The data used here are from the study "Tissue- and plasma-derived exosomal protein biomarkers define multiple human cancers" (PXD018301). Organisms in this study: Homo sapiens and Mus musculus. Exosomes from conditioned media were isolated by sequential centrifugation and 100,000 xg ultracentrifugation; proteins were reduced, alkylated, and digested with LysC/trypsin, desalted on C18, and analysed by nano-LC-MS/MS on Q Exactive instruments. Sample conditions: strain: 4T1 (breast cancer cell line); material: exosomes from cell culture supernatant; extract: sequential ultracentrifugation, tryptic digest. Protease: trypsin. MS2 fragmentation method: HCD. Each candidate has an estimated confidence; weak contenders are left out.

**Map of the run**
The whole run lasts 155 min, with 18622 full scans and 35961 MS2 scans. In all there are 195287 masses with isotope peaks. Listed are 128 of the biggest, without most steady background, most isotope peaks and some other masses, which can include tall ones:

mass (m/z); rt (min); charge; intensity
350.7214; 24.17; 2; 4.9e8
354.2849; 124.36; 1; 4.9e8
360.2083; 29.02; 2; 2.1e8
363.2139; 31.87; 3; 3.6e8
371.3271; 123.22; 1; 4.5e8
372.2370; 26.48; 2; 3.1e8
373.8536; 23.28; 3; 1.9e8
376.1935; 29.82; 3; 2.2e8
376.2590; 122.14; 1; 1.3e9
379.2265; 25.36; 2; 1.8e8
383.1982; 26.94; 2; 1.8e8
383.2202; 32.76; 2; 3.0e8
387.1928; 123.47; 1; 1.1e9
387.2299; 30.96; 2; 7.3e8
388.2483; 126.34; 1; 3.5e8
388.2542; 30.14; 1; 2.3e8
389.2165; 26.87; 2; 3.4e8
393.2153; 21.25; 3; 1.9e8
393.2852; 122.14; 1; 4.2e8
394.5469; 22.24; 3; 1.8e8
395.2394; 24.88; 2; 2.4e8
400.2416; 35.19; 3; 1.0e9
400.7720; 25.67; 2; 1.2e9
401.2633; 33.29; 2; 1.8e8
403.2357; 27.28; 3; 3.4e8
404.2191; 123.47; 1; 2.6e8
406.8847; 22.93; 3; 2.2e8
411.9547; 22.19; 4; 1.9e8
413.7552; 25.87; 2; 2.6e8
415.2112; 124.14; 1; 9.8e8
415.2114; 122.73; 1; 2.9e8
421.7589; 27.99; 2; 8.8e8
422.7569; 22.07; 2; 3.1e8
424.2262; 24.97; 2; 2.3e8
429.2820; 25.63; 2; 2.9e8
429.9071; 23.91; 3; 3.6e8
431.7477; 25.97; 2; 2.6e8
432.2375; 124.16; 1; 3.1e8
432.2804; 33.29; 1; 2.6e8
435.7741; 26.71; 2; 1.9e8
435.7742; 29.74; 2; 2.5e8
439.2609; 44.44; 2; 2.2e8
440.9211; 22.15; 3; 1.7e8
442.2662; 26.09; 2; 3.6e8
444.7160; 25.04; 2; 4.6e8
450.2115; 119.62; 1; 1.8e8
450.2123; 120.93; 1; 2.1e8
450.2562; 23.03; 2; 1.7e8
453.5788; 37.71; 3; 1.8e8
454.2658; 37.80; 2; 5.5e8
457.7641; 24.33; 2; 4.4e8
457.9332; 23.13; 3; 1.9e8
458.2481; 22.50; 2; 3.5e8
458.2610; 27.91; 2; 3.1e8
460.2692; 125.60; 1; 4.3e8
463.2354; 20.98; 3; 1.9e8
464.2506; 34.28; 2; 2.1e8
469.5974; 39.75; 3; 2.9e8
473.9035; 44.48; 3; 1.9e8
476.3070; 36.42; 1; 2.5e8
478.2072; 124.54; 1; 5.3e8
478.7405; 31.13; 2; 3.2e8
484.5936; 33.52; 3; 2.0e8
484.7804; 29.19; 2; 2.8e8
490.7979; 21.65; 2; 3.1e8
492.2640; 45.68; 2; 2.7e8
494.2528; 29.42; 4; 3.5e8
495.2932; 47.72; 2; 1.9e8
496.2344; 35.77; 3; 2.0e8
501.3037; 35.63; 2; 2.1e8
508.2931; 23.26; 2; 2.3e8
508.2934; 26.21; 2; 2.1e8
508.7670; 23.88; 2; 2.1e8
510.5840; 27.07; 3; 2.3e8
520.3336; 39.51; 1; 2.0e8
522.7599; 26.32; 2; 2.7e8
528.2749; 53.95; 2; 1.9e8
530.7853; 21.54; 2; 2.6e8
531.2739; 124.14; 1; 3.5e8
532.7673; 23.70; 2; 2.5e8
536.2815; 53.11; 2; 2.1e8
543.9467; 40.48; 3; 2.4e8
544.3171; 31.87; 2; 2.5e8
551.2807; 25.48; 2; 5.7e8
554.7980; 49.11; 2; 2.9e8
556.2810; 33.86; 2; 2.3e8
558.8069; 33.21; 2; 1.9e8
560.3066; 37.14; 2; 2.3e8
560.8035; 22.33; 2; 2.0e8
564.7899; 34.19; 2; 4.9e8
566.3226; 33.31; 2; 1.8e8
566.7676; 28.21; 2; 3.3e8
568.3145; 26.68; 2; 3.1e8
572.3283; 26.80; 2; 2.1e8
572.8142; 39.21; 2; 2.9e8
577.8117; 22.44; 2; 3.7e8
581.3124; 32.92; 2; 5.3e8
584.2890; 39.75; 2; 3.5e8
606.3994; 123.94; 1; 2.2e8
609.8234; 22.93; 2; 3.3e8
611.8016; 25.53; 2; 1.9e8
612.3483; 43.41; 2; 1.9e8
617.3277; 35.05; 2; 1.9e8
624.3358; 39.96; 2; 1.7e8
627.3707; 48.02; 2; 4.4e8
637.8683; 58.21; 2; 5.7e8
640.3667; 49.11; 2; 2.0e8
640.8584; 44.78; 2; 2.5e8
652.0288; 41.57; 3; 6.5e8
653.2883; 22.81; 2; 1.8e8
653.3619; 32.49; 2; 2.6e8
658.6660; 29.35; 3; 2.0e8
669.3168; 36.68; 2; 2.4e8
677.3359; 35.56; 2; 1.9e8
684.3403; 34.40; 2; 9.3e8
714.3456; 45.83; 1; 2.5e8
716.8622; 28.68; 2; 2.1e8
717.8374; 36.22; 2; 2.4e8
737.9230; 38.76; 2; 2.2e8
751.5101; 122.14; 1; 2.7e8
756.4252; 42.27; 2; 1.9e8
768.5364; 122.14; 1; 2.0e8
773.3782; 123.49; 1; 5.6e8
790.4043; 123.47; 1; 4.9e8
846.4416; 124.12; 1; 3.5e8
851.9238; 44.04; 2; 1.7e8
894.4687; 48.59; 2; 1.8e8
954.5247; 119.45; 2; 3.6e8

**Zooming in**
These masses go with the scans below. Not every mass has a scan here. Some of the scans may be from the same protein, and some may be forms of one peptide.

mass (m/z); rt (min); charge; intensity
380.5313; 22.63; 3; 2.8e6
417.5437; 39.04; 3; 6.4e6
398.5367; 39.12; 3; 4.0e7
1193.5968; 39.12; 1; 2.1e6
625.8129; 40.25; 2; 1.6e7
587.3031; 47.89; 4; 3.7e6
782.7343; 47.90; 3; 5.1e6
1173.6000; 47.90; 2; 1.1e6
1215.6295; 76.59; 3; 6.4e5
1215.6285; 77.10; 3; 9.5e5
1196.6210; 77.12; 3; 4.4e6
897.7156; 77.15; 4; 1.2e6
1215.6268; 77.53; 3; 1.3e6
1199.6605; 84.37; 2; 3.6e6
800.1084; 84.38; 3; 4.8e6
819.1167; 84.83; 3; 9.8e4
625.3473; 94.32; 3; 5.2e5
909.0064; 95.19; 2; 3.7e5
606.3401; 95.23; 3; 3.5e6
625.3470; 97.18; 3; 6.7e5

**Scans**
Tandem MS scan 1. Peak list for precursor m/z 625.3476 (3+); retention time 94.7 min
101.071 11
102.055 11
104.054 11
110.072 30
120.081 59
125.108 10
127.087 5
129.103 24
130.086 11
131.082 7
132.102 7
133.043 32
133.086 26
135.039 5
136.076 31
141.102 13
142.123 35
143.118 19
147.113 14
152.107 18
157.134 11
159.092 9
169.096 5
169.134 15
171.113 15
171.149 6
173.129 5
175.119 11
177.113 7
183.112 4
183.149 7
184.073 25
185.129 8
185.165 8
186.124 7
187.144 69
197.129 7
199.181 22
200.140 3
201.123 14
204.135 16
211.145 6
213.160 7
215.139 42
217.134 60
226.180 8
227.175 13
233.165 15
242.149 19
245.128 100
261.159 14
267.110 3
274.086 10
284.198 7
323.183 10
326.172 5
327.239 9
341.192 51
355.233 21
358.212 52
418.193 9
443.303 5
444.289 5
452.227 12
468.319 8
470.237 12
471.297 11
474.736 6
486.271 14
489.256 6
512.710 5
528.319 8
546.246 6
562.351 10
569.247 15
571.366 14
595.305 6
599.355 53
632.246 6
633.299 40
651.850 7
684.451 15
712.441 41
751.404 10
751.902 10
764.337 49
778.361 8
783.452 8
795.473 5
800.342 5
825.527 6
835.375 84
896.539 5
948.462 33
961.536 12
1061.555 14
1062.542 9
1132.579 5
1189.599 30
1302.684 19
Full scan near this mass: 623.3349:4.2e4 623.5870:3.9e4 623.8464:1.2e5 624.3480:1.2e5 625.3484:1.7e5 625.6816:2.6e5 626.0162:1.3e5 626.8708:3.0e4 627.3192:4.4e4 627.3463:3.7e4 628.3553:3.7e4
Possible sequences:
1) LTPFILGALIAMYEH[Carbamidomethyl]K - moderate
Source protein: Glucose-6-phosphate isomerase (Gpi, P06745), if the peptide is right
Explained peaks:
- 147.113: y1
- 341.192: y2
- 470.237: y3
- 633.299: y4
- 764.337: y5
- 835.375: y6
- 418.193: y6(2+)
- 948.462: y7
- 474.736: y7(2+)
- 1061.555: y8
- 1132.579: y9
- 1189.599: y10
- 595.305: y10(2+)
- 1302.684: y11
- 651.850: y11(2+)
- 215.139: b2
- 129.103: y1-18
- 130.086: y1-17
- 323.183: y2-18
- 452.227: y3-18
- 197.129: b2-18
- 795.473: b8-18
- 187.144: a2
- 284.198: a3
- 242.149: internal-LGA
- 355.233: internal-ILGA
- 358.212: internal-PFI
- 471.297: internal-PFIL
- 528.319: internal-PFILG
- 599.355: internal-PFILGA
- 102.055: imm. E
- 104.054: imm. M
- 110.072: imm. H
- 120.081: imm. F
- 136.076: imm. Y

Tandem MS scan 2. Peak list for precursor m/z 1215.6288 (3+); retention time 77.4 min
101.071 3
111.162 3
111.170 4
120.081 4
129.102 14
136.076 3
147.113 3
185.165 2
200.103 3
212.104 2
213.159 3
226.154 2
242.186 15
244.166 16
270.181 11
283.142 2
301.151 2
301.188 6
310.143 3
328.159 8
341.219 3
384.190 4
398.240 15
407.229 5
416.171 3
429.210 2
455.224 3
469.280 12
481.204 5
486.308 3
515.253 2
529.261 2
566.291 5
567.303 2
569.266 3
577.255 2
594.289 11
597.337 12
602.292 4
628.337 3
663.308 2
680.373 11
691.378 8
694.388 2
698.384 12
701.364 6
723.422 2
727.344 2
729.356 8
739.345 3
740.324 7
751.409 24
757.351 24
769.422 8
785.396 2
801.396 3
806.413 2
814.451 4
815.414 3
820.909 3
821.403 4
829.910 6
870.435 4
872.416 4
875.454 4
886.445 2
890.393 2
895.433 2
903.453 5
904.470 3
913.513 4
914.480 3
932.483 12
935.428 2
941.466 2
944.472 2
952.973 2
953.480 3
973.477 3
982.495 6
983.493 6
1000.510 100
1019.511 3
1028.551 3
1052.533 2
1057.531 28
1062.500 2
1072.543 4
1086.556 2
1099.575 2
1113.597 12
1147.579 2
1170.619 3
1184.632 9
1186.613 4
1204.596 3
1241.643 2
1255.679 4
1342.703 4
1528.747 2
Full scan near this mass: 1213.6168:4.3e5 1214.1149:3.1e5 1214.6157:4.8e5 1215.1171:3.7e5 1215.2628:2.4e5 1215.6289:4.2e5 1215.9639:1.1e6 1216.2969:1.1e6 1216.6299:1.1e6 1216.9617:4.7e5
Possible sequences:
1) [Carbamidomethyl]-VIQAQTAYSANPASQAFVLVDASAALPPDGNLYPK - moderate
Source protein: Syntenin-1 (Sdcbp, O08992), if the peptide is right
Explained peaks:
- 147.113: y1
- 244.166: y2
- 407.229: y3
- 691.378: y6
- 806.413: y7
- 903.453: y8
- 1000.510: y9
- 1113.597: y10
- 1184.632: y11
- 1255.679: y12
- 628.337: y12(2+)
- 1342.703: y13
- 270.181: b2
- 398.240: b3
- 469.280: b4
- 597.337: b5
- 698.384: b6
- 769.422: b7
- 932.483: b8
- 1019.511: b9
- 1204.596: b11
- 226.154: y2-18
- 982.495: y9-18
- 983.493: y9-17
- 680.373: b6-18
- 751.409: b7-18
- 914.480: b8-18
- 1072.543: b10-18
- 129.102: a1
- 242.186: a2
- 185.165: internal-VL-28
- 200.103: internal-QA
- 212.104: internal-NP
- 213.159: internal-VL
- 283.142: internal-ANP
- 301.151: internal-AQT
- 328.159: internal-QAQ
- 384.190: internal-PASQ
- 429.210: internal-QAQT
- 455.224: internal-PASQA
- 481.204: internal-PPDGN
- 594.289: internal-PPDGNL
- 602.292: internal-PASQAF
- 101.071: imm. Q
- 120.081: imm. F
- 136.076: imm. Y

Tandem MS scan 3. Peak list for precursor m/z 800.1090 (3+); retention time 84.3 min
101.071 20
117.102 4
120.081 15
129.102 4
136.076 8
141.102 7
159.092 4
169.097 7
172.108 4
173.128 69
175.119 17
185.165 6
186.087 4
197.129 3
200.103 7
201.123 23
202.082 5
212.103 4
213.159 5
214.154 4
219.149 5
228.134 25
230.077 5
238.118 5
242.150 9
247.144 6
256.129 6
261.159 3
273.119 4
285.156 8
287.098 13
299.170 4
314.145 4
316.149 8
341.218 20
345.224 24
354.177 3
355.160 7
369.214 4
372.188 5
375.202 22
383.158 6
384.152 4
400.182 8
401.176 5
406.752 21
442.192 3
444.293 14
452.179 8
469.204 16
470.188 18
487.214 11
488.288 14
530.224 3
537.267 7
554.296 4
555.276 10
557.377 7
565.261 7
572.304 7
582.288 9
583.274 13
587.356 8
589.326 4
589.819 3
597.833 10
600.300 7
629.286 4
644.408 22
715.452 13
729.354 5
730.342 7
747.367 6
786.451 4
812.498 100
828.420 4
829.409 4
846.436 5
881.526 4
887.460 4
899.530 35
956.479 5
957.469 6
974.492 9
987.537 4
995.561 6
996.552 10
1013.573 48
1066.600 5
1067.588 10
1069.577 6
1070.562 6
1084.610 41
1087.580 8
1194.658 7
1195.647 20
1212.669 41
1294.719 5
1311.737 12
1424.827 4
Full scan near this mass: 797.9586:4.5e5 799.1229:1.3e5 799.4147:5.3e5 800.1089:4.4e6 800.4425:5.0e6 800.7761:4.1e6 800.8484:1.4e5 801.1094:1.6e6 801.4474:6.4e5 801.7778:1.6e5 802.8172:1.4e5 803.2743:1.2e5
Possible sequences:
1) SIDNGIFVQLVQANSPASLVGLR - very high
Source protein: Syntenin-1 (Sdcbp, O08992)
Explained peaks:
- 175.119: y1
- 345.224: y3
- 444.293: y4
- 557.377: y5
- 644.408: y6
- 715.452: y7
- 812.498: y8
- 406.752: y8(2+)
- 899.530: y9
- 1013.573: y10
- 1084.610: y11
- 1212.669: y12
- 1311.737: y13
- 1424.827: y14
- 201.123: b2
- 316.149: b3
- 487.214: b5
- 600.300: b6
- 747.367: b7
- 846.436: b8
- 974.492: b9
- 1087.580: b10
- 881.526: y9-18
- 995.561: y10-18
- 996.552: y10-17
- 1066.600: y11-18
- 1067.588: y11-17
- 1194.658: y12-18
- 1195.647: y12-17
- 597.833: y12-18(2+)
- 1294.719: y13-17
- 469.204: b5-18
- 470.188: b5-17
- 582.288: b6-18
- 583.274: b6-17
- 729.354: b7-18
- 730.342: b7-17
- 828.420: b8-18
- 829.409: b8-17
- 956.479: b9-18
- 957.469: b9-17
- 1069.577: b10-18
- 173.128: a2
- 572.304: a6
- 141.102: internal-PA-28
- 169.097: internal-PA
- 172.108: internal-QA-28
- 185.165: internal-LV-28
- 186.087: internal-AN
- 200.103: internal-QA
- 202.082: internal-NS
- 213.159: internal-LV
- 214.154: internal-QL-28
- 219.149: internal-FV-28
- 228.134: internal-VQ
- 230.077: internal-DN
- 238.118: internal-SPA-18
- 242.150: internal-QL
- 247.144: internal-FV
- 256.129: internal-SPA
- 261.159: internal-IF
- 273.119: internal-ANS
- 285.156: internal-NGI
- 287.098: internal-DNG
- 299.170: internal-VQA
- 314.145: internal-QAN
- 341.218: internal-VQL
- 369.214: internal-PASL
- 375.202: internal-FVQ
- 400.182: internal-IDNG
- 401.176: internal-QANS
- 488.288: internal-IFVQ
- 101.071: imm. Q
- 120.081: imm. F

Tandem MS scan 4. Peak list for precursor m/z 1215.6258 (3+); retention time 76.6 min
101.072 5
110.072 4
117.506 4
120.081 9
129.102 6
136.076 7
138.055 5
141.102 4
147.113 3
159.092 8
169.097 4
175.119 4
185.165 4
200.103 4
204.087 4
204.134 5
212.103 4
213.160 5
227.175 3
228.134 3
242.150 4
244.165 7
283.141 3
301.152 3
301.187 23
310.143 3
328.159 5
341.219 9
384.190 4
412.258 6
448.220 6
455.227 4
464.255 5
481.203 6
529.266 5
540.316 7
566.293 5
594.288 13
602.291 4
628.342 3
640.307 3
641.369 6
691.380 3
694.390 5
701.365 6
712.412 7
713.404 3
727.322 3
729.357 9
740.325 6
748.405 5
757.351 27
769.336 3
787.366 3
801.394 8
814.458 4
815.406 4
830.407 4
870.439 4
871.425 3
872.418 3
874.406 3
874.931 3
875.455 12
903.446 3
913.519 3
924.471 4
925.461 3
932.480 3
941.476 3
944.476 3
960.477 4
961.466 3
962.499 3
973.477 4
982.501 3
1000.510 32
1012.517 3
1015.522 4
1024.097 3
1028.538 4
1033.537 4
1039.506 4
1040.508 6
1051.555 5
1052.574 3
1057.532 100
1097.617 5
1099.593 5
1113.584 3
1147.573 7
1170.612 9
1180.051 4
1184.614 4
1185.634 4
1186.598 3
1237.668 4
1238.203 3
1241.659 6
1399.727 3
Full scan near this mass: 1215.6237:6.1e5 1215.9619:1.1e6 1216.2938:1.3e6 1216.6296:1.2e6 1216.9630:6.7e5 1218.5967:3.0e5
Possible sequences: no peptide assigned

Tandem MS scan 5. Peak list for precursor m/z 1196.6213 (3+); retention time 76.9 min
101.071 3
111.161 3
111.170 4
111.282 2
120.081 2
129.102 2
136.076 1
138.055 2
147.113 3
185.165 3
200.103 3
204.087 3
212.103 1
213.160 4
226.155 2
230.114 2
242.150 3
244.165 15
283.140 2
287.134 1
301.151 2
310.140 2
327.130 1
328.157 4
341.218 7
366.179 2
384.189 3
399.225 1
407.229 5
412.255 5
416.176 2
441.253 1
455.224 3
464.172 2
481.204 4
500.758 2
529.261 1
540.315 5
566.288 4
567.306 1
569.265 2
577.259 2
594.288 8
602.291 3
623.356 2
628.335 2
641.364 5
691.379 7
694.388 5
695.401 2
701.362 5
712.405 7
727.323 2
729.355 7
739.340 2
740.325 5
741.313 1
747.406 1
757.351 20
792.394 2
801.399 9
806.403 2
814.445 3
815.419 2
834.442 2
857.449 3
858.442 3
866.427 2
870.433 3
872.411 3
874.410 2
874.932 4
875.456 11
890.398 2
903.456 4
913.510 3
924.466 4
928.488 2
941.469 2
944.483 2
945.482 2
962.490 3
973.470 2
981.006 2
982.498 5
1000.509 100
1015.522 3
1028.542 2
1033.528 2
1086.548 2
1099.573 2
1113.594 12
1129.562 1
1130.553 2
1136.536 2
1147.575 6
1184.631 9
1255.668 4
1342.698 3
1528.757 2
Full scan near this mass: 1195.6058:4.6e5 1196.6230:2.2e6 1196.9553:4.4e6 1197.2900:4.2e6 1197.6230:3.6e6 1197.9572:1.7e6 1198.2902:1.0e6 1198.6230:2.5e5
Possible sequences:
1) VIQAQTAYSANPASQAFVLVDASAALPPDGNLYPK - very high
Source protein: Syntenin-1 (Sdcbp, O08992)
Explained peaks:
- 147.113: y1
- 244.165: y2
- 407.229: y3
- 691.379: y6
- 806.403: y7
- 903.456: y8
- 1000.509: y9
- 500.758: y9(2+)
- 1113.594: y10
- 1184.631: y11
- 1255.668: y12
- 628.335: y12(2+)
- 1342.698: y13
- 1528.757: y15
- 213.160: b2
- 341.218: b3
- 412.255: b4
- 540.315: b5
- 641.364: b6
- 712.405: b7
- 875.456: b8
- 962.490: b9
- 1033.528: b10
- 1147.575: b11
- 129.102: y1-18
- 226.155: y2-18
- 982.498: y9-18
- 623.356: b6-18
- 694.388: b7-18
- 857.449: b8-18
- 858.442: b8-17
- 944.483: b9-18
- 1015.522: b10-18
- 1129.562: b11-18
- 1130.553: b11-17
- 185.165: a2
- 200.103: internal-QA
- 212.103: internal-NP
- 230.114: internal-QT
- 242.150: internal-IQ
- 283.140: internal-ANP
- 287.134: internal-ASQ
- 301.151: internal-AQT
- 310.140: internal-PPD
- 384.189: internal-PASQ
- 399.225: internal-LVDA
- 455.224: internal-PASQA
- 481.204: internal-PPDGN
- 594.288: internal-PPDGNL
- 602.291: internal-PASQAF
- 101.071: imm. Q
- 120.081: imm. F
- 136.076: imm. Y
- 945.482: b9-18 isotope

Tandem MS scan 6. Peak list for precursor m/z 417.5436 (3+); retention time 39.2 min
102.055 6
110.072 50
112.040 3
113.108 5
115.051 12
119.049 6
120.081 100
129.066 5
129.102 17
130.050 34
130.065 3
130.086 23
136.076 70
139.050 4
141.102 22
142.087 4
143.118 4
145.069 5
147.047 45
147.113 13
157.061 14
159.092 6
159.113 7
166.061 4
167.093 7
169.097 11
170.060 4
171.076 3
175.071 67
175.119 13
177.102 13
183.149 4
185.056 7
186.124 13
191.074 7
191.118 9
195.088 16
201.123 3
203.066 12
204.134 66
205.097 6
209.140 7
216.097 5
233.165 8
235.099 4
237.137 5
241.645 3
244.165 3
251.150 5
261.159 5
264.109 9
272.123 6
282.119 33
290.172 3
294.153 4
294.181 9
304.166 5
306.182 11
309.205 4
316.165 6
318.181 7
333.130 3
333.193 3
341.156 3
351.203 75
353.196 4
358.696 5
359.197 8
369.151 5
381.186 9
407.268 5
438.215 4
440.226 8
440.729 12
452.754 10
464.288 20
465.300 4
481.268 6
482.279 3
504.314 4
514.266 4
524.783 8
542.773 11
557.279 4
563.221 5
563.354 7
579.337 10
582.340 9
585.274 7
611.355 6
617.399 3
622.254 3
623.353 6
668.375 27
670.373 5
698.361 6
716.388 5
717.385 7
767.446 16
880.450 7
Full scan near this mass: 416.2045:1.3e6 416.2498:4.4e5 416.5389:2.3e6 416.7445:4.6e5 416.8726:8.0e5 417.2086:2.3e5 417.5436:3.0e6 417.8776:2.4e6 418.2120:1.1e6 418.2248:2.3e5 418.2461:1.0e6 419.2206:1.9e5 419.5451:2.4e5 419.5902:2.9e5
Possible sequences: not identified

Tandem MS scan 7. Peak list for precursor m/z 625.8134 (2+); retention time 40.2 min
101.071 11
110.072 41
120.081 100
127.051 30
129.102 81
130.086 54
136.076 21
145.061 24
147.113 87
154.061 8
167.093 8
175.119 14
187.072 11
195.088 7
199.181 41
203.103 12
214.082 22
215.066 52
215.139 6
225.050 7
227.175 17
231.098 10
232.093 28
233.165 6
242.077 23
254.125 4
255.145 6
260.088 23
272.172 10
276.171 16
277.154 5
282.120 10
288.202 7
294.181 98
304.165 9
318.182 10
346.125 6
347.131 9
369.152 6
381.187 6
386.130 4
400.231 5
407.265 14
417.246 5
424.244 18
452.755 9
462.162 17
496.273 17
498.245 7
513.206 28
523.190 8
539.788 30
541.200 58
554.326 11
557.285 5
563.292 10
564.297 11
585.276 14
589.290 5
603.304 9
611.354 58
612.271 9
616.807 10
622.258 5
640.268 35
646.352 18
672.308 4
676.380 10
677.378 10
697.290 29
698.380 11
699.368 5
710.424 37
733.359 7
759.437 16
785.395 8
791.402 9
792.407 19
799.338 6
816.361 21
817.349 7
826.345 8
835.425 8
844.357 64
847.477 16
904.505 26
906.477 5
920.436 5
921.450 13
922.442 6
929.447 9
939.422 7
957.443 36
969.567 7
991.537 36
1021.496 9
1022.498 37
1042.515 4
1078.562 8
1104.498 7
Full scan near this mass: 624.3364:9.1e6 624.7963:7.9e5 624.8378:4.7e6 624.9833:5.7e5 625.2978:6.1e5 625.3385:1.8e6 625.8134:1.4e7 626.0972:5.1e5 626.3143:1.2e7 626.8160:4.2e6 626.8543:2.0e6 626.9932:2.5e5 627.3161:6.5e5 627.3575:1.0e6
Possible sequences:
1) [Carbamidomethyl]-DSSGHVGFIFK - moderate
2) D[Carbamidomethyl]SSGHVGFIFK - very low
Source protein: Syntenin-1 (Sdcbp, O08992)
Explained peaks (best match):
- 147.113: y1
- 294.181: y2
- 407.265: y3
- 611.354: y5
- 710.424: y6
- 847.477: y7
- 424.244: y7(2+)
- 904.505: y8
- 452.755: y8(2+)
- 991.537: y9
- 496.273: y9(2+)
- 1078.562: y10
- 539.788: y10(2+)
- 260.088: b2
- 541.200: b5
- 640.268: b6
- 697.290: b7
- 844.357: b8
- 957.443: b9
- 129.102: y1-18
- 130.086: y1-17
- 276.171: y2-18
- 277.154: y2-17
- 242.077: b2-18
- 386.130: b4-18
- 523.190: b5-18
- 622.258: b6-18
- 826.345: b8-18
- 145.061: a1
- 232.093: a2
- 513.206: a5
- 612.271: a6
- 816.361: a8
- 929.447: a9
- 616.807: precursor-18(2+)
- 167.093: internal-GH-28
- 195.088: internal-GH
- 282.120: internal-SGH
- 304.165: internal-VGF
- 318.182: internal-GFI
- 369.152: internal-SSGH
- 381.187: internal-SGHV
- 110.072: imm. H
- 120.081: imm. F

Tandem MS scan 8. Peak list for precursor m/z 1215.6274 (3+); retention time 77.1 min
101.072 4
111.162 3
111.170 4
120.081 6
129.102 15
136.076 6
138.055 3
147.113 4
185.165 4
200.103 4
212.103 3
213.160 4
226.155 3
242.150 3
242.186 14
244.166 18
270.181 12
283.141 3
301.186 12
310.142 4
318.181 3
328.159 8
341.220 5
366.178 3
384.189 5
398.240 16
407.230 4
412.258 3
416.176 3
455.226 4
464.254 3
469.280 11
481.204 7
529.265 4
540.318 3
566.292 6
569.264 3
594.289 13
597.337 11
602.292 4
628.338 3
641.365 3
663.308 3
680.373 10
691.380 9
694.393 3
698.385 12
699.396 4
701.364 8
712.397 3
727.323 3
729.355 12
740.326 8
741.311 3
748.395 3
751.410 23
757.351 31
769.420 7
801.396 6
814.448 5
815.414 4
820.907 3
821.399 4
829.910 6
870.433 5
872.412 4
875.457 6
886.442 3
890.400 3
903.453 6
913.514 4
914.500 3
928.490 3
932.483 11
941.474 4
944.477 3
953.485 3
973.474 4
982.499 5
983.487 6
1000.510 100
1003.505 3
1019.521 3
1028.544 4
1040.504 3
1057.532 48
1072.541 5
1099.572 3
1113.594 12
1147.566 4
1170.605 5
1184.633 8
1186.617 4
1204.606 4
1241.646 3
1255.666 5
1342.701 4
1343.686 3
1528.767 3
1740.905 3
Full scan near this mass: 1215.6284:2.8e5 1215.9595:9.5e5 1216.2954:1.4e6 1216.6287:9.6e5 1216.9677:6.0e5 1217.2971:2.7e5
Compared with scan 5, the neutral mass is about 57.02 Da heavier. Recurring here: scan 5's y8, y9, y10, y11, y12, y12(2+), y13 and y15. Moved by the same mass: scan 5's b2 to 270.181, b3 to 398.240, b4 to 469.280, b5 to 597.337, b6 to 698.385.
Possible sequences:
1) [Carbamidomethyl]-VIQAQTAYSANPASQAFVLVDASAALPPDGNLYPK - moderate
Source protein: Syntenin-1 (Sdcbp, O08992), if the peptide is right
Explained peaks:
- 147.113: y1
- 244.166: y2
- 407.230: y3
- 691.380: y6
- 903.453: y8
- 1000.510: y9
- 1113.594: y10
- 1184.633: y11
- 1255.666: y12
- 628.338: y12(2+)
- 1342.701: y13
- 1528.767: y15
- 1740.905: y17
- 270.181: b2
- 398.240: b3
- 469.280: b4
- 597.337: b5
- 698.385: b6
- 769.420: b7
- 932.483: b8
- 1019.521: b9
- 1204.606: b11
- 226.155: y2-18
- 982.499: y9-18
- 983.487: y9-17
- 680.373: b6-18
- 751.410: b7-18
- 1072.541: b10-18
- 129.102: a1
- 242.186: a2
- 185.165: internal-VL-28
- 200.103: internal-QA
- 212.103: internal-NP
- 213.160: internal-VL
- 242.150: internal-IQ
- 283.141: internal-ANP
- 310.142: internal-PPD
- 318.181: internal-AFV
- 328.159: internal-QAQ
- 384.189: internal-PASQ
- 455.226: internal-PASQA
- 481.204: internal-PPDGN
- 594.289: internal-PPDGNL
- 602.292: internal-PASQAF
- 101.072: imm. Q
- 120.081: imm. F
- 136.076: imm. Y

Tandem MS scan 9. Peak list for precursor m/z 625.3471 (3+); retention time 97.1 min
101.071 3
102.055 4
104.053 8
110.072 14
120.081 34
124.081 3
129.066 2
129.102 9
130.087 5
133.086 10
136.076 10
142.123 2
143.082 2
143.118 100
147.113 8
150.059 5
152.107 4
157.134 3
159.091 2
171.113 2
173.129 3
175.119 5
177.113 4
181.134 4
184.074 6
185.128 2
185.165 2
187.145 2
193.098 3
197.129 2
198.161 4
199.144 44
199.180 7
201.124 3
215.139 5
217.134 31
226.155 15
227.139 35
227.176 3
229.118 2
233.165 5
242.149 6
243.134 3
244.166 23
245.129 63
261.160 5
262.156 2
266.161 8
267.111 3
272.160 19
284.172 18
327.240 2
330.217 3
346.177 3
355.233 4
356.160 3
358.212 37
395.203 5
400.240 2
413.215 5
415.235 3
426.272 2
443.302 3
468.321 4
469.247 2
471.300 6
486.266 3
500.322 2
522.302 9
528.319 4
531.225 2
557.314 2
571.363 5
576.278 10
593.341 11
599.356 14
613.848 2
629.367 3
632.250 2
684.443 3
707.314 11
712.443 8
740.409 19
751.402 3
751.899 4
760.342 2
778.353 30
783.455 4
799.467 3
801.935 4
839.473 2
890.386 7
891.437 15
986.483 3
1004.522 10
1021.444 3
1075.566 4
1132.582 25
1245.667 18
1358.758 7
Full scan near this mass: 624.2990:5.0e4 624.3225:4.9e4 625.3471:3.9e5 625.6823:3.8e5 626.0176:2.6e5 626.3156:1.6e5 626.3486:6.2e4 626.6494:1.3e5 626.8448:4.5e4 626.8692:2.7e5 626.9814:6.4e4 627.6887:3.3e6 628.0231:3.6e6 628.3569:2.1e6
Possible sequences:
1) [Carbamidomethyl]-LTPFILGALIAMYEHK - high
Source protein: Glucose-6-phosphate isomerase (Gpi, P06745)
Explained peaks:
- 147.113: y1
- 284.172: y2
- 413.215: y3
- 576.278: y4
- 707.314: y5
- 778.353: y6
- 891.437: y7
- 1004.522: y8
- 1075.566: y9
- 1132.582: y10
- 1245.667: y11
- 1358.758: y12
- 801.935: y14(2+)
- 171.113: b1
- 272.160: b2
- 629.367: b5
- 799.467: b7
- 129.102: y1-18
- 130.087: y1-17
- 266.161: y2-18
- 395.203: y3-18
- 760.342: y6-18
- 143.118: a1
- 244.166: a2
- 101.071: internal-GA-28
- 129.066: internal-GA
- 157.134: internal-AL-28
- 185.128: internal-AL
- 199.180: internal-IL-28
- 217.134: internal-PF-28
- 227.176: internal-IL
- 233.165: internal-FI-28
- 242.149: internal-LGA
- 245.129: internal-PF
- 261.160: internal-FI
- 267.111: internal-EH
- 346.177: internal-TPF
- 355.233: internal-ILGA
- 358.212: internal-PFI
- 471.300: internal-PFIL
- 528.319: internal-PFILG
- 599.356: internal-PFILGA
- 102.055: imm. E
- 104.053: imm. M
- 110.072: imm. H
- 120.081: imm. F
- 136.076: imm. Y

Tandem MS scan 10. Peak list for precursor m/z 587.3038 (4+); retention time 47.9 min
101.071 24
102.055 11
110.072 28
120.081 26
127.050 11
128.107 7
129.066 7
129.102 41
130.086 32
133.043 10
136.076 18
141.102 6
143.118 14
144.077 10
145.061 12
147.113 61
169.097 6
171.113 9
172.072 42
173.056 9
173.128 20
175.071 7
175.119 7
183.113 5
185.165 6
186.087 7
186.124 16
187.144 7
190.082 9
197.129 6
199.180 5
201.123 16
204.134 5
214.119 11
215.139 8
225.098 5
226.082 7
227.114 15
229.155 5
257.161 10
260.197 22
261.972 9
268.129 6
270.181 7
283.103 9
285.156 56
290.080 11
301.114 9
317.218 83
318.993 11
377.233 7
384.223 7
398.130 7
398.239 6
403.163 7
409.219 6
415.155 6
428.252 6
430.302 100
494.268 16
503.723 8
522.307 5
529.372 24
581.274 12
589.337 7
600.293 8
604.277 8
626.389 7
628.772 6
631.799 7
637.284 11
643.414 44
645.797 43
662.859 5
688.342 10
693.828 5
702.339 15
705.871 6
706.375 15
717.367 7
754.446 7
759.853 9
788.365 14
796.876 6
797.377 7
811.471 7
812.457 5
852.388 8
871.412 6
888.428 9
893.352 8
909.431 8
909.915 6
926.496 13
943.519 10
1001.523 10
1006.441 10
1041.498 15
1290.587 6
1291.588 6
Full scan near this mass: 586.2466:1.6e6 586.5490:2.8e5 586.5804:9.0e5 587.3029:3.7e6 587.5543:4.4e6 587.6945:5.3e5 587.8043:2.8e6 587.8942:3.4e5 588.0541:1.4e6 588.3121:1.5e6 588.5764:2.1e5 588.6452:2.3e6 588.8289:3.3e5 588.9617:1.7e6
Possible sequences:
1) NGLLTDHHIC[Carbamidomethyl]EIN[Deamidated]GQNVIGLK - high
Source protein: Syntenin-1 (Sdcbp, O08992)
Explained peaks:
- 147.113: y1
- 260.197: y2
- 317.218: y3
- 430.302: y4
- 529.372: y5
- 643.414: y6
- 943.519: y9
- 172.072: b2
- 285.156: b3
- 398.239: b4
- 888.428: b8
- 1001.523: b9
- 581.274: b10(2+)
- 1290.587: b11
- 645.797: b11(2+)
- 702.339: b12(2+)
- 759.853: b13(2+)
- 788.365: b14(2+)
- 852.388: b15(2+)
- 129.102: y1-18
- 130.086: y1-17
- 626.389: y6-17
- 754.446: y7-17
- 811.471: y8-17
- 926.496: y9-17
- 268.129: b3-17
- 871.412: b8-17
- 637.284: b11-17(2+)
- 693.828: b12-17(2+)
- 144.077: a2
- 257.161: a3
- 143.118: internal-GL-28
- 145.061: internal-N[Deamidated]G-28
- 171.113: internal-GL
- 173.056: internal-N[Deamidated]G
- 186.087: internal-GQ
- 186.124: internal-NV-28
- 187.144: internal-LT-28
- 197.129: internal-LT-18
- 214.119: internal-NV
- 215.139: internal-LT
- 270.181: internal-VIG
- 290.080: internal-C[Carbamidomethyl]E
- 301.114: internal-N[Deamidated]GQ
- 384.223: internal-NVIG
- 403.163: internal-IC[Carbamidomethyl]E
- 415.155: internal-N[Deamidated]GQN
- 101.071: imm. Q
- 102.055: imm. E
- 110.072: imm. H
- 133.043: imm. C(cam)
- 1291.588: b11 isotope

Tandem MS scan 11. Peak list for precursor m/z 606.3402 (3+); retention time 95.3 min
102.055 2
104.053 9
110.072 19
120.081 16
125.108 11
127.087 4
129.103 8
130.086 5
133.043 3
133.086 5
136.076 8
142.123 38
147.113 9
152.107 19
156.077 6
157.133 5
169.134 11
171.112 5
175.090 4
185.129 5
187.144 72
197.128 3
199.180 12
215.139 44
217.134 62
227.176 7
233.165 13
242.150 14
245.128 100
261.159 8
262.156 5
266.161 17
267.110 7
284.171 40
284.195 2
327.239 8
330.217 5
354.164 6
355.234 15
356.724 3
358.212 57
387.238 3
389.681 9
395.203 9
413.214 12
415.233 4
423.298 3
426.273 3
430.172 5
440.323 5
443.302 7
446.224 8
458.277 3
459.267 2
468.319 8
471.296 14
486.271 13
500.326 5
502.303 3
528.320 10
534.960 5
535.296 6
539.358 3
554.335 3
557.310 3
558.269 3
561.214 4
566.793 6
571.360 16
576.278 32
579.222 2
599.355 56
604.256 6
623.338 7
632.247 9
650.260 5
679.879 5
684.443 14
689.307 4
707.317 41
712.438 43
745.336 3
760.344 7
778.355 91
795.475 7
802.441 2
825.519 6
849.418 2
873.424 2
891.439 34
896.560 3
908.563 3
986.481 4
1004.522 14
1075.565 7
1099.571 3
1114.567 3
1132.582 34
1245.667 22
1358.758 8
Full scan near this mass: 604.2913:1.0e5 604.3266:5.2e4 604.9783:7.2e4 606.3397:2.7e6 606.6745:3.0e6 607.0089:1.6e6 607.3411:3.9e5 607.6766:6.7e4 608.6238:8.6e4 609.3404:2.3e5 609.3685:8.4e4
Compared with scan 9, the neutral mass is about 57.02 Da lighter. The peaks in common include scan 9's y5, y6, y7, y8, y9, y10, y11 and y12. Shifted by that mass: scan 9's b2 to 215.139.
Possible sequences:
1) LTPFILGALIAMYEHK - very high
Source protein: Glucose-6-phosphate isomerase (Gpi, P06745)
Explained peaks:
- 147.113: y1
- 284.171: y2
- 413.214: y3
- 576.278: y4
- 707.317: y5
- 354.164: y5(2+)
- 778.355: y6
- 389.681: y6(2+)
- 891.439: y7
- 446.224: y7(2+)
- 1004.522: y8
- 1075.565: y9
- 1132.582: y10
- 566.793: y10(2+)
- 1245.667: y11
- 623.338: y11(2+)
- 1358.758: y12
- 679.879: y12(2+)
- 534.960: y14(3+)
- 215.139: b2
- 129.103: y1-18
- 130.086: y1-17
- 266.161: y2-18
- 395.203: y3-18
- 558.269: y4-18
- 689.307: y5-18
- 760.344: y6-18
- 873.424: y7-18
- 1114.567: y10-18
- 197.128: b2-18
- 554.335: b5-18
- 795.475: b8-18
- 908.563: b9-18
- 187.144: a2
- 284.195: a3
- 157.133: internal-AL-28
- 171.112: internal-LG
- 185.129: internal-AL
- 199.180: internal-IL-28
- 217.134: internal-PF-28
- 227.176: internal-IL
- 233.165: internal-FI-28
- 242.150: internal-LGA
- 245.128: internal-PF
- 261.159: internal-FI
- 267.110: internal-EH
- 355.234: internal-ILGA
- 358.212: internal-PFI
- 430.172: internal-YEH
- 471.296: internal-PFIL
- 528.320: internal-PFILG
- 561.214: internal-MYEH
- 599.355: internal-PFILGA
- 102.055: imm. E
- 104.053: imm. M
- 110.072: imm. H
- 120.081: imm. F
- 136.076: imm. Y
- 535.296: y14(3+) isotope

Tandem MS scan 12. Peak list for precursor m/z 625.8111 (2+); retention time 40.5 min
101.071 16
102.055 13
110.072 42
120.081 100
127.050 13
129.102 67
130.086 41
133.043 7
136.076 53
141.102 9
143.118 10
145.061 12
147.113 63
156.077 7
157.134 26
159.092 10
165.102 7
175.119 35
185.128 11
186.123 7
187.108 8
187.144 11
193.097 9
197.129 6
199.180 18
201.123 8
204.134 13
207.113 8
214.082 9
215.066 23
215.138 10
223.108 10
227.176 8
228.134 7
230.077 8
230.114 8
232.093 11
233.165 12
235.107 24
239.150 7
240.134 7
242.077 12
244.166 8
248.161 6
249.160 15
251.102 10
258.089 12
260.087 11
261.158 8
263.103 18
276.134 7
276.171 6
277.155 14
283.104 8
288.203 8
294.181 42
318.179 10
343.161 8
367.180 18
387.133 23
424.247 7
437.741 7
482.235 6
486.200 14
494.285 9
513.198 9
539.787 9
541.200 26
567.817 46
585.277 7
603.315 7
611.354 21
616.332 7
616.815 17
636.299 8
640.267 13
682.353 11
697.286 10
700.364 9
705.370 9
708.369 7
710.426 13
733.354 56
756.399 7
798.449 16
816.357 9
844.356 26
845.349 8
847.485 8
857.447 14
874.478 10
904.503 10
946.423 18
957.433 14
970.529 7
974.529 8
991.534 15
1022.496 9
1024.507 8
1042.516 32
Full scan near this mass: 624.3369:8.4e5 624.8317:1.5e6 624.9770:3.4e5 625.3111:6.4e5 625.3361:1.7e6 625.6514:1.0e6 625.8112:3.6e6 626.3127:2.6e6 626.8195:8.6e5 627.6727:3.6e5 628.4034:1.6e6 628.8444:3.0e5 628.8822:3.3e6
Possible sequences:
1) [Carbamidomethyl]-DSSGHVGFIFK - low
2) D[Carbamidomethyl]SSGHVGFIFK - very low
Source protein: Syntenin-1 (Sdcbp, O08992)
Explained peaks (best match):
- 147.113: y1
- 294.181: y2
- 611.354: y5
- 710.426: y6
- 847.485: y7
- 424.247: y7(2+)
- 904.503: y8
- 991.534: y9
- 539.787: y10(2+)
- 260.087: b2
- 541.200: b5
- 640.267: b6
- 697.286: b7
- 844.356: b8
- 957.433: b9
- 129.102: y1-18
- 130.086: y1-17
- 276.171: y2-18
- 277.155: y2-17
- 242.077: b2-18
- 145.061: a1
- 232.093: a2
- 816.357: a8
- 318.179: internal-GFI
- 110.072: imm. H
- 120.081: imm. F

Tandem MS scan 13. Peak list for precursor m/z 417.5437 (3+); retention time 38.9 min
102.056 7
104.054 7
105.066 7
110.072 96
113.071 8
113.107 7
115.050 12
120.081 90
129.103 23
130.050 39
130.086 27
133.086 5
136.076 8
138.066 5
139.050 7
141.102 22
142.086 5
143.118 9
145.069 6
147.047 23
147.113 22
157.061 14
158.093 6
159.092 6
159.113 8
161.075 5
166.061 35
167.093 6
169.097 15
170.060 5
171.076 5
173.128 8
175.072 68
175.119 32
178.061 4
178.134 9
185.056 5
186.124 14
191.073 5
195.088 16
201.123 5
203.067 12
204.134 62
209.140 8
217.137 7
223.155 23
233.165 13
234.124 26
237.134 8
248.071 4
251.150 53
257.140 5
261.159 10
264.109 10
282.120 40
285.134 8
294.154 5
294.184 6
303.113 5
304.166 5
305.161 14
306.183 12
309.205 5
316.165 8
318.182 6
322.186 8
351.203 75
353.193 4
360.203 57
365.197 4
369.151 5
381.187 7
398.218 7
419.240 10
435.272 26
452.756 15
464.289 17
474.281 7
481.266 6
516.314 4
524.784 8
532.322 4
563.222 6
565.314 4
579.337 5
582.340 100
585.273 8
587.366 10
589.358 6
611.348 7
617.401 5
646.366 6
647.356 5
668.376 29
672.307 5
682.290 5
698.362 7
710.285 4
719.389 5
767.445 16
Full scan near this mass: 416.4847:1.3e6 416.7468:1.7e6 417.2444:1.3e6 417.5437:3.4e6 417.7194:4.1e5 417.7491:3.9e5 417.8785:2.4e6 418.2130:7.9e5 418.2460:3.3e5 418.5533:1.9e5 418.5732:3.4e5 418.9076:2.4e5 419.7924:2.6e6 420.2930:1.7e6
Possible sequences: no peptide assigned

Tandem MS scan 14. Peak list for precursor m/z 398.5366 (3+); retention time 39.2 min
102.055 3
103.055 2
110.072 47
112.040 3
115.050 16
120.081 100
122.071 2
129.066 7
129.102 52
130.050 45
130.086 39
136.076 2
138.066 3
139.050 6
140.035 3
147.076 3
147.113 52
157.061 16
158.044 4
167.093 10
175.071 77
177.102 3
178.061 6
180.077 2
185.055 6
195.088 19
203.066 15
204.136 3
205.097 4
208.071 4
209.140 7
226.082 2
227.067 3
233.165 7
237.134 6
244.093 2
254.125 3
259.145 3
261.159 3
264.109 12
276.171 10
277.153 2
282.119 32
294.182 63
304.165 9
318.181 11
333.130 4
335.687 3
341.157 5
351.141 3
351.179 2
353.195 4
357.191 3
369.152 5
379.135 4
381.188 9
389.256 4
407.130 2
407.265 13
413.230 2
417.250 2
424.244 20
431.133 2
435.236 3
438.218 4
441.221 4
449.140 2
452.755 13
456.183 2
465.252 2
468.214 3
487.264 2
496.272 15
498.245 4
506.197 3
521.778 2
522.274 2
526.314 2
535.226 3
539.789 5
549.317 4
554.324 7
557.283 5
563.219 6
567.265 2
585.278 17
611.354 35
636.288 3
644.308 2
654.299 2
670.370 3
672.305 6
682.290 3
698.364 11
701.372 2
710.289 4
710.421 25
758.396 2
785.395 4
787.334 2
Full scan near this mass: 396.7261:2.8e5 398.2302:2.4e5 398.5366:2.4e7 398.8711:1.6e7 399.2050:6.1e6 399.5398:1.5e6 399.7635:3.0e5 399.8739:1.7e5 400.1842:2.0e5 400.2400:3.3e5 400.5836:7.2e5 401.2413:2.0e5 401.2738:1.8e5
Possible sequences:
1) DSSGHVGFIFK - very high
Source protein: Syntenin-1 (Sdcbp, O08992)
Explained peaks:
- 147.113: y1
- 294.182: y2
- 407.265: y3
- 204.136: y3(2+)
- 611.354: y5
- 710.421: y6
- 424.244: y7(2+)
- 452.755: y8(2+)
- 496.272: y9(2+)
- 539.789: y10(2+)
- 203.066: b2
- 787.334: b8
- 129.102: y1-18
- 130.086: y1-17
- 276.171: y2-18
- 277.153: y2-17
- 389.256: y3-18
- 487.264: y9-18(2+)
- 185.055: b2-18
- 175.071: a2
- 167.093: internal-GH-28
- 177.102: internal-GF-28
- 195.088: internal-GH
- 205.097: internal-GF
- 209.140: internal-HV-28
- 233.165: internal-FI-28
- 237.134: internal-HV
- 261.159: internal-FI
- 264.109: internal-SGH-18
- 282.119: internal-SGH
- 304.165: internal-VGF
- 318.181: internal-GFI
- 351.179: internal-GHVG
- 369.152: internal-SSGH
- 381.188: internal-SGHV
- 417.250: internal-VGFI
- 441.221: internal-HVGF
- 465.252: internal-GFIF
- 110.072: imm. H
- 120.081: imm. F

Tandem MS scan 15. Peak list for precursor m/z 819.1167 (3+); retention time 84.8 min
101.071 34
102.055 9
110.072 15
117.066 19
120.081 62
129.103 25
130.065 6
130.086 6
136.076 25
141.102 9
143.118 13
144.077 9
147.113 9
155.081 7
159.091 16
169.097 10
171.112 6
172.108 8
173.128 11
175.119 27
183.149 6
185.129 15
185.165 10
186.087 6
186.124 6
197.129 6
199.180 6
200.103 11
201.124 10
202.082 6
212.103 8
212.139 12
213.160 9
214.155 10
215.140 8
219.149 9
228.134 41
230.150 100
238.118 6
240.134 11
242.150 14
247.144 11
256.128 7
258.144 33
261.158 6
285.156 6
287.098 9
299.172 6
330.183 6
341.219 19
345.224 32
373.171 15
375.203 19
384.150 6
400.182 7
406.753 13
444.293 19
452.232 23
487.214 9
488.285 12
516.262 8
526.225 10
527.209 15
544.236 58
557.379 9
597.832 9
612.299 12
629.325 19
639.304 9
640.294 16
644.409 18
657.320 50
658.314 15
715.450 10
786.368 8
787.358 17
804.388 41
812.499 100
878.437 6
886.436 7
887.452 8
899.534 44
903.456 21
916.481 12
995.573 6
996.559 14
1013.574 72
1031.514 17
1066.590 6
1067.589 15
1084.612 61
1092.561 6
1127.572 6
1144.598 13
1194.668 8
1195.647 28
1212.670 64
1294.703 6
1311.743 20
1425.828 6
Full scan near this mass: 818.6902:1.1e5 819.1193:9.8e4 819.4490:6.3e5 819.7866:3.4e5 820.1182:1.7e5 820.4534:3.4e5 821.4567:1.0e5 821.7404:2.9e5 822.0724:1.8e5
Possible sequences:
1) [Carbamidomethyl]-SIDNGIFVQLVQANSPASLVGLR - very low
2) SID[Carbamidomethyl]NGIFVQLVQANSPASLVGLR - very low
Source protein: Syntenin-1 (Sdcbp, O08992), if the peptide is right
Explained peaks (best match):
- 175.119: y1
- 345.224: y3
- 444.293: y4
- 557.379: y5
- 644.409: y6
- 715.450: y7
- 812.499: y8
- 406.753: y8(2+)
- 899.534: y9
- 1013.574: y10
- 1084.612: y11
- 1212.670: y12
- 1311.743: y13
- 258.144: b2
- 373.171: b3
- 487.214: b4
- 544.236: b5
- 657.320: b6
- 804.388: b7
- 903.456: b8
- 1031.514: b9
- 1144.598: b10
- 995.573: y10-18
- 1067.589: y11-17
- 1194.668: y12-18
- 1195.647: y12-17
- 597.832: y12-18(2+)
- 1294.703: y13-17
- 240.134: b2-18
- 526.225: b5-18
- 527.209: b5-17
- 639.304: b6-18
- 640.294: b6-17
- 787.358: b7-17
- 886.436: b8-17
- 1127.572: b10-17
- 117.066: a1
- 230.150: a2
- 629.325: a6
- 141.102: internal-PA-28
- 143.118: internal-GI-28
- 169.097: internal-PA
- 171.112: internal-GI
- 172.108: internal-QA-28
- 173.128: internal-SL-28
- 185.165: internal-LV-28
- 186.087: internal-AN
- 200.103: internal-QA
- 201.124: internal-SL
- 202.082: internal-NS
- 213.160: internal-LV
- 214.155: internal-QL-28
- 219.149: internal-FV-28
- 228.134: internal-VQ
- 238.118: internal-SPA-18
- 242.150: internal-QL
- 247.144: internal-FV
- 256.128: internal-SPA
- 261.158: internal-IF
- 285.156: internal-NGI
- 287.098: internal-DNG
- 299.172: internal-VQA
- 341.219: internal-VQL
- 375.203: internal-FVQ
- 400.182: internal-IDNG
- 488.285: internal-IFVQ
- 101.071: imm. Q
- 120.081: imm. F

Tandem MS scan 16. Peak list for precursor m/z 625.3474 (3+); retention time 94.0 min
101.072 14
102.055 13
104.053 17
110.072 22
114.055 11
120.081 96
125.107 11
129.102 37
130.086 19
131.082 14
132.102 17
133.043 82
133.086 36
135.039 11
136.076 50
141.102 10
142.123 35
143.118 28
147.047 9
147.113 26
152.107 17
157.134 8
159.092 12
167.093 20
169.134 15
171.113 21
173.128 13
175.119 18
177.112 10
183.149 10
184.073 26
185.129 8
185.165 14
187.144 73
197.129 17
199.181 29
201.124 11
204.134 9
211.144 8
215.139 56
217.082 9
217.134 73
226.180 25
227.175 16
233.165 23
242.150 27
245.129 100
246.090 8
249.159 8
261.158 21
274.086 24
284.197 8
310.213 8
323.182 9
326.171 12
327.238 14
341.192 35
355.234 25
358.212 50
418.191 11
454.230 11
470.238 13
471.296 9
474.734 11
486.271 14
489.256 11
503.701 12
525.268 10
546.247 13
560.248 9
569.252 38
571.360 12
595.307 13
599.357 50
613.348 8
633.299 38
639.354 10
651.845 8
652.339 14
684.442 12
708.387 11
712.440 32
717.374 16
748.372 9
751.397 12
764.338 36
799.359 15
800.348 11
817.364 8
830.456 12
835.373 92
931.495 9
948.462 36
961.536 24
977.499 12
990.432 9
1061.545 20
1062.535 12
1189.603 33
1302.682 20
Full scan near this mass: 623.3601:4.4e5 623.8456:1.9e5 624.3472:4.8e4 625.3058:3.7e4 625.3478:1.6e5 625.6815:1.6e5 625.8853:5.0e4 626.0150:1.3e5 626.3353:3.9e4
Relative to scan 11, this peptide measures about 57.02 Da heavier. Recurring here: scan 11's b2 and y1. Moved by the same mass: that scan's y2 to 341.192, y3 to 470.238, y4 to 633.299, y5 to 764.338, y6 to 835.373.
Possible sequences:
1) LTPFILGALIAMYEH[Carbamidomethyl]K - moderate
Source protein: Glucose-6-phosphate isomerase (Gpi, P06745), if the peptide is right
Explained peaks:
- 147.113: y1
- 341.192: y2
- 470.238: y3
- 633.299: y4
- 764.338: y5
- 835.373: y6
- 418.191: y6(2+)
- 948.462: y7
- 474.734: y7(2+)
- 1061.545: y8
- 1189.603: y10
- 595.307: y10(2+)
- 1302.682: y11
- 651.845: y11(2+)
- 708.387: y12(2+)
- 830.456: y14(2+)
- 215.139: b2
- 129.102: y1-18
- 130.086: y1-17
- 323.182: y2-18
- 817.364: y6-18
- 197.129: b2-18
- 187.144: a2
- 284.197: a3
- 242.150: internal-LGA
- 355.234: internal-ILGA
- 358.212: internal-PFI
- 471.296: internal-PFIL
- 599.357: internal-PFILGA
- 102.055: imm. E
- 104.053: imm. M
- 110.072: imm. H
- 120.081: imm. F
- 136.076: imm. Y

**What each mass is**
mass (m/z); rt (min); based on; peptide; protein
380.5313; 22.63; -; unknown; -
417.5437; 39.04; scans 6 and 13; unknown; -
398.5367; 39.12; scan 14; DSSGHVGFIFK; Sdcbp
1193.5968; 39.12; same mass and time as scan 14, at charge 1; DSSGHVGFIFK; Sdcbp
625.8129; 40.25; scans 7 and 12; [Carbamidomethyl]-DSSGHVGFIFK (site uncertain); Sdcbp
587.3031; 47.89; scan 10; NGLLTDHHIC[Carbamidomethyl]EIN[Deamidated]GQNVIGLK; Sdcbp
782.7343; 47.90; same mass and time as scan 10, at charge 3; NGLLTDHHIC[Carbamidomethyl]EIN[Deamidated]GQNVIGLK; Sdcbp
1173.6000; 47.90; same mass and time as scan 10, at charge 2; NGLLTDHHIC[Carbamidomethyl]EIN[Deamidated]GQNVIGLK; Sdcbp
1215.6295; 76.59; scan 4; unknown; -
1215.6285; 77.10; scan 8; [Carbamidomethyl]-VIQAQTAYSANPASQAFVLVDASAALPPDGNLYPK (uncertain); Sdcbp, if the peptide is right
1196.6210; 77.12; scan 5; VIQAQTAYSANPASQAFVLVDASAALPPDGNLYPK; Sdcbp
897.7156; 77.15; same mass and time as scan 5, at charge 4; VIQAQTAYSANPASQAFVLVDASAALPPDGNLYPK; Sdcbp
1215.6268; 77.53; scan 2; [Carbamidomethyl]-VIQAQTAYSANPASQAFVLVDASAALPPDGNLYPK (uncertain); Sdcbp, if the peptide is right
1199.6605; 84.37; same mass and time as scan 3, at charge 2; SIDNGIFVQLVQANSPASLVGLR; Sdcbp
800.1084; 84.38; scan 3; SIDNGIFVQLVQANSPASLVGLR; Sdcbp
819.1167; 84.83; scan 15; [Carbamidomethyl]-SIDNGIFVQLVQANSPASLVGLR (only a guess); Sdcbp, if the peptide is right
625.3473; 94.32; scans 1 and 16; LTPFILGALIAMYEH[Carbamidomethyl]K (uncertain); Gpi, if the peptide is right
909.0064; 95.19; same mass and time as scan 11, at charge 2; LTPFILGALIAMYEHK; Gpi
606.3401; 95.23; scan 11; LTPFILGALIAMYEHK; Gpi
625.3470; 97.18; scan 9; [Carbamidomethyl]-LTPFILGALIAMYEHK; Gpi

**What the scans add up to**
- Scans 3, 5, 7, 10, 12 and 14: 4 peptides of Syntenin-1 (Sdcbp, O08992). These scans cover residues 15-49, 132-154, 205-215 and 231-251 of its 299 residues. Scans 2, 8 and 15 may belong here too.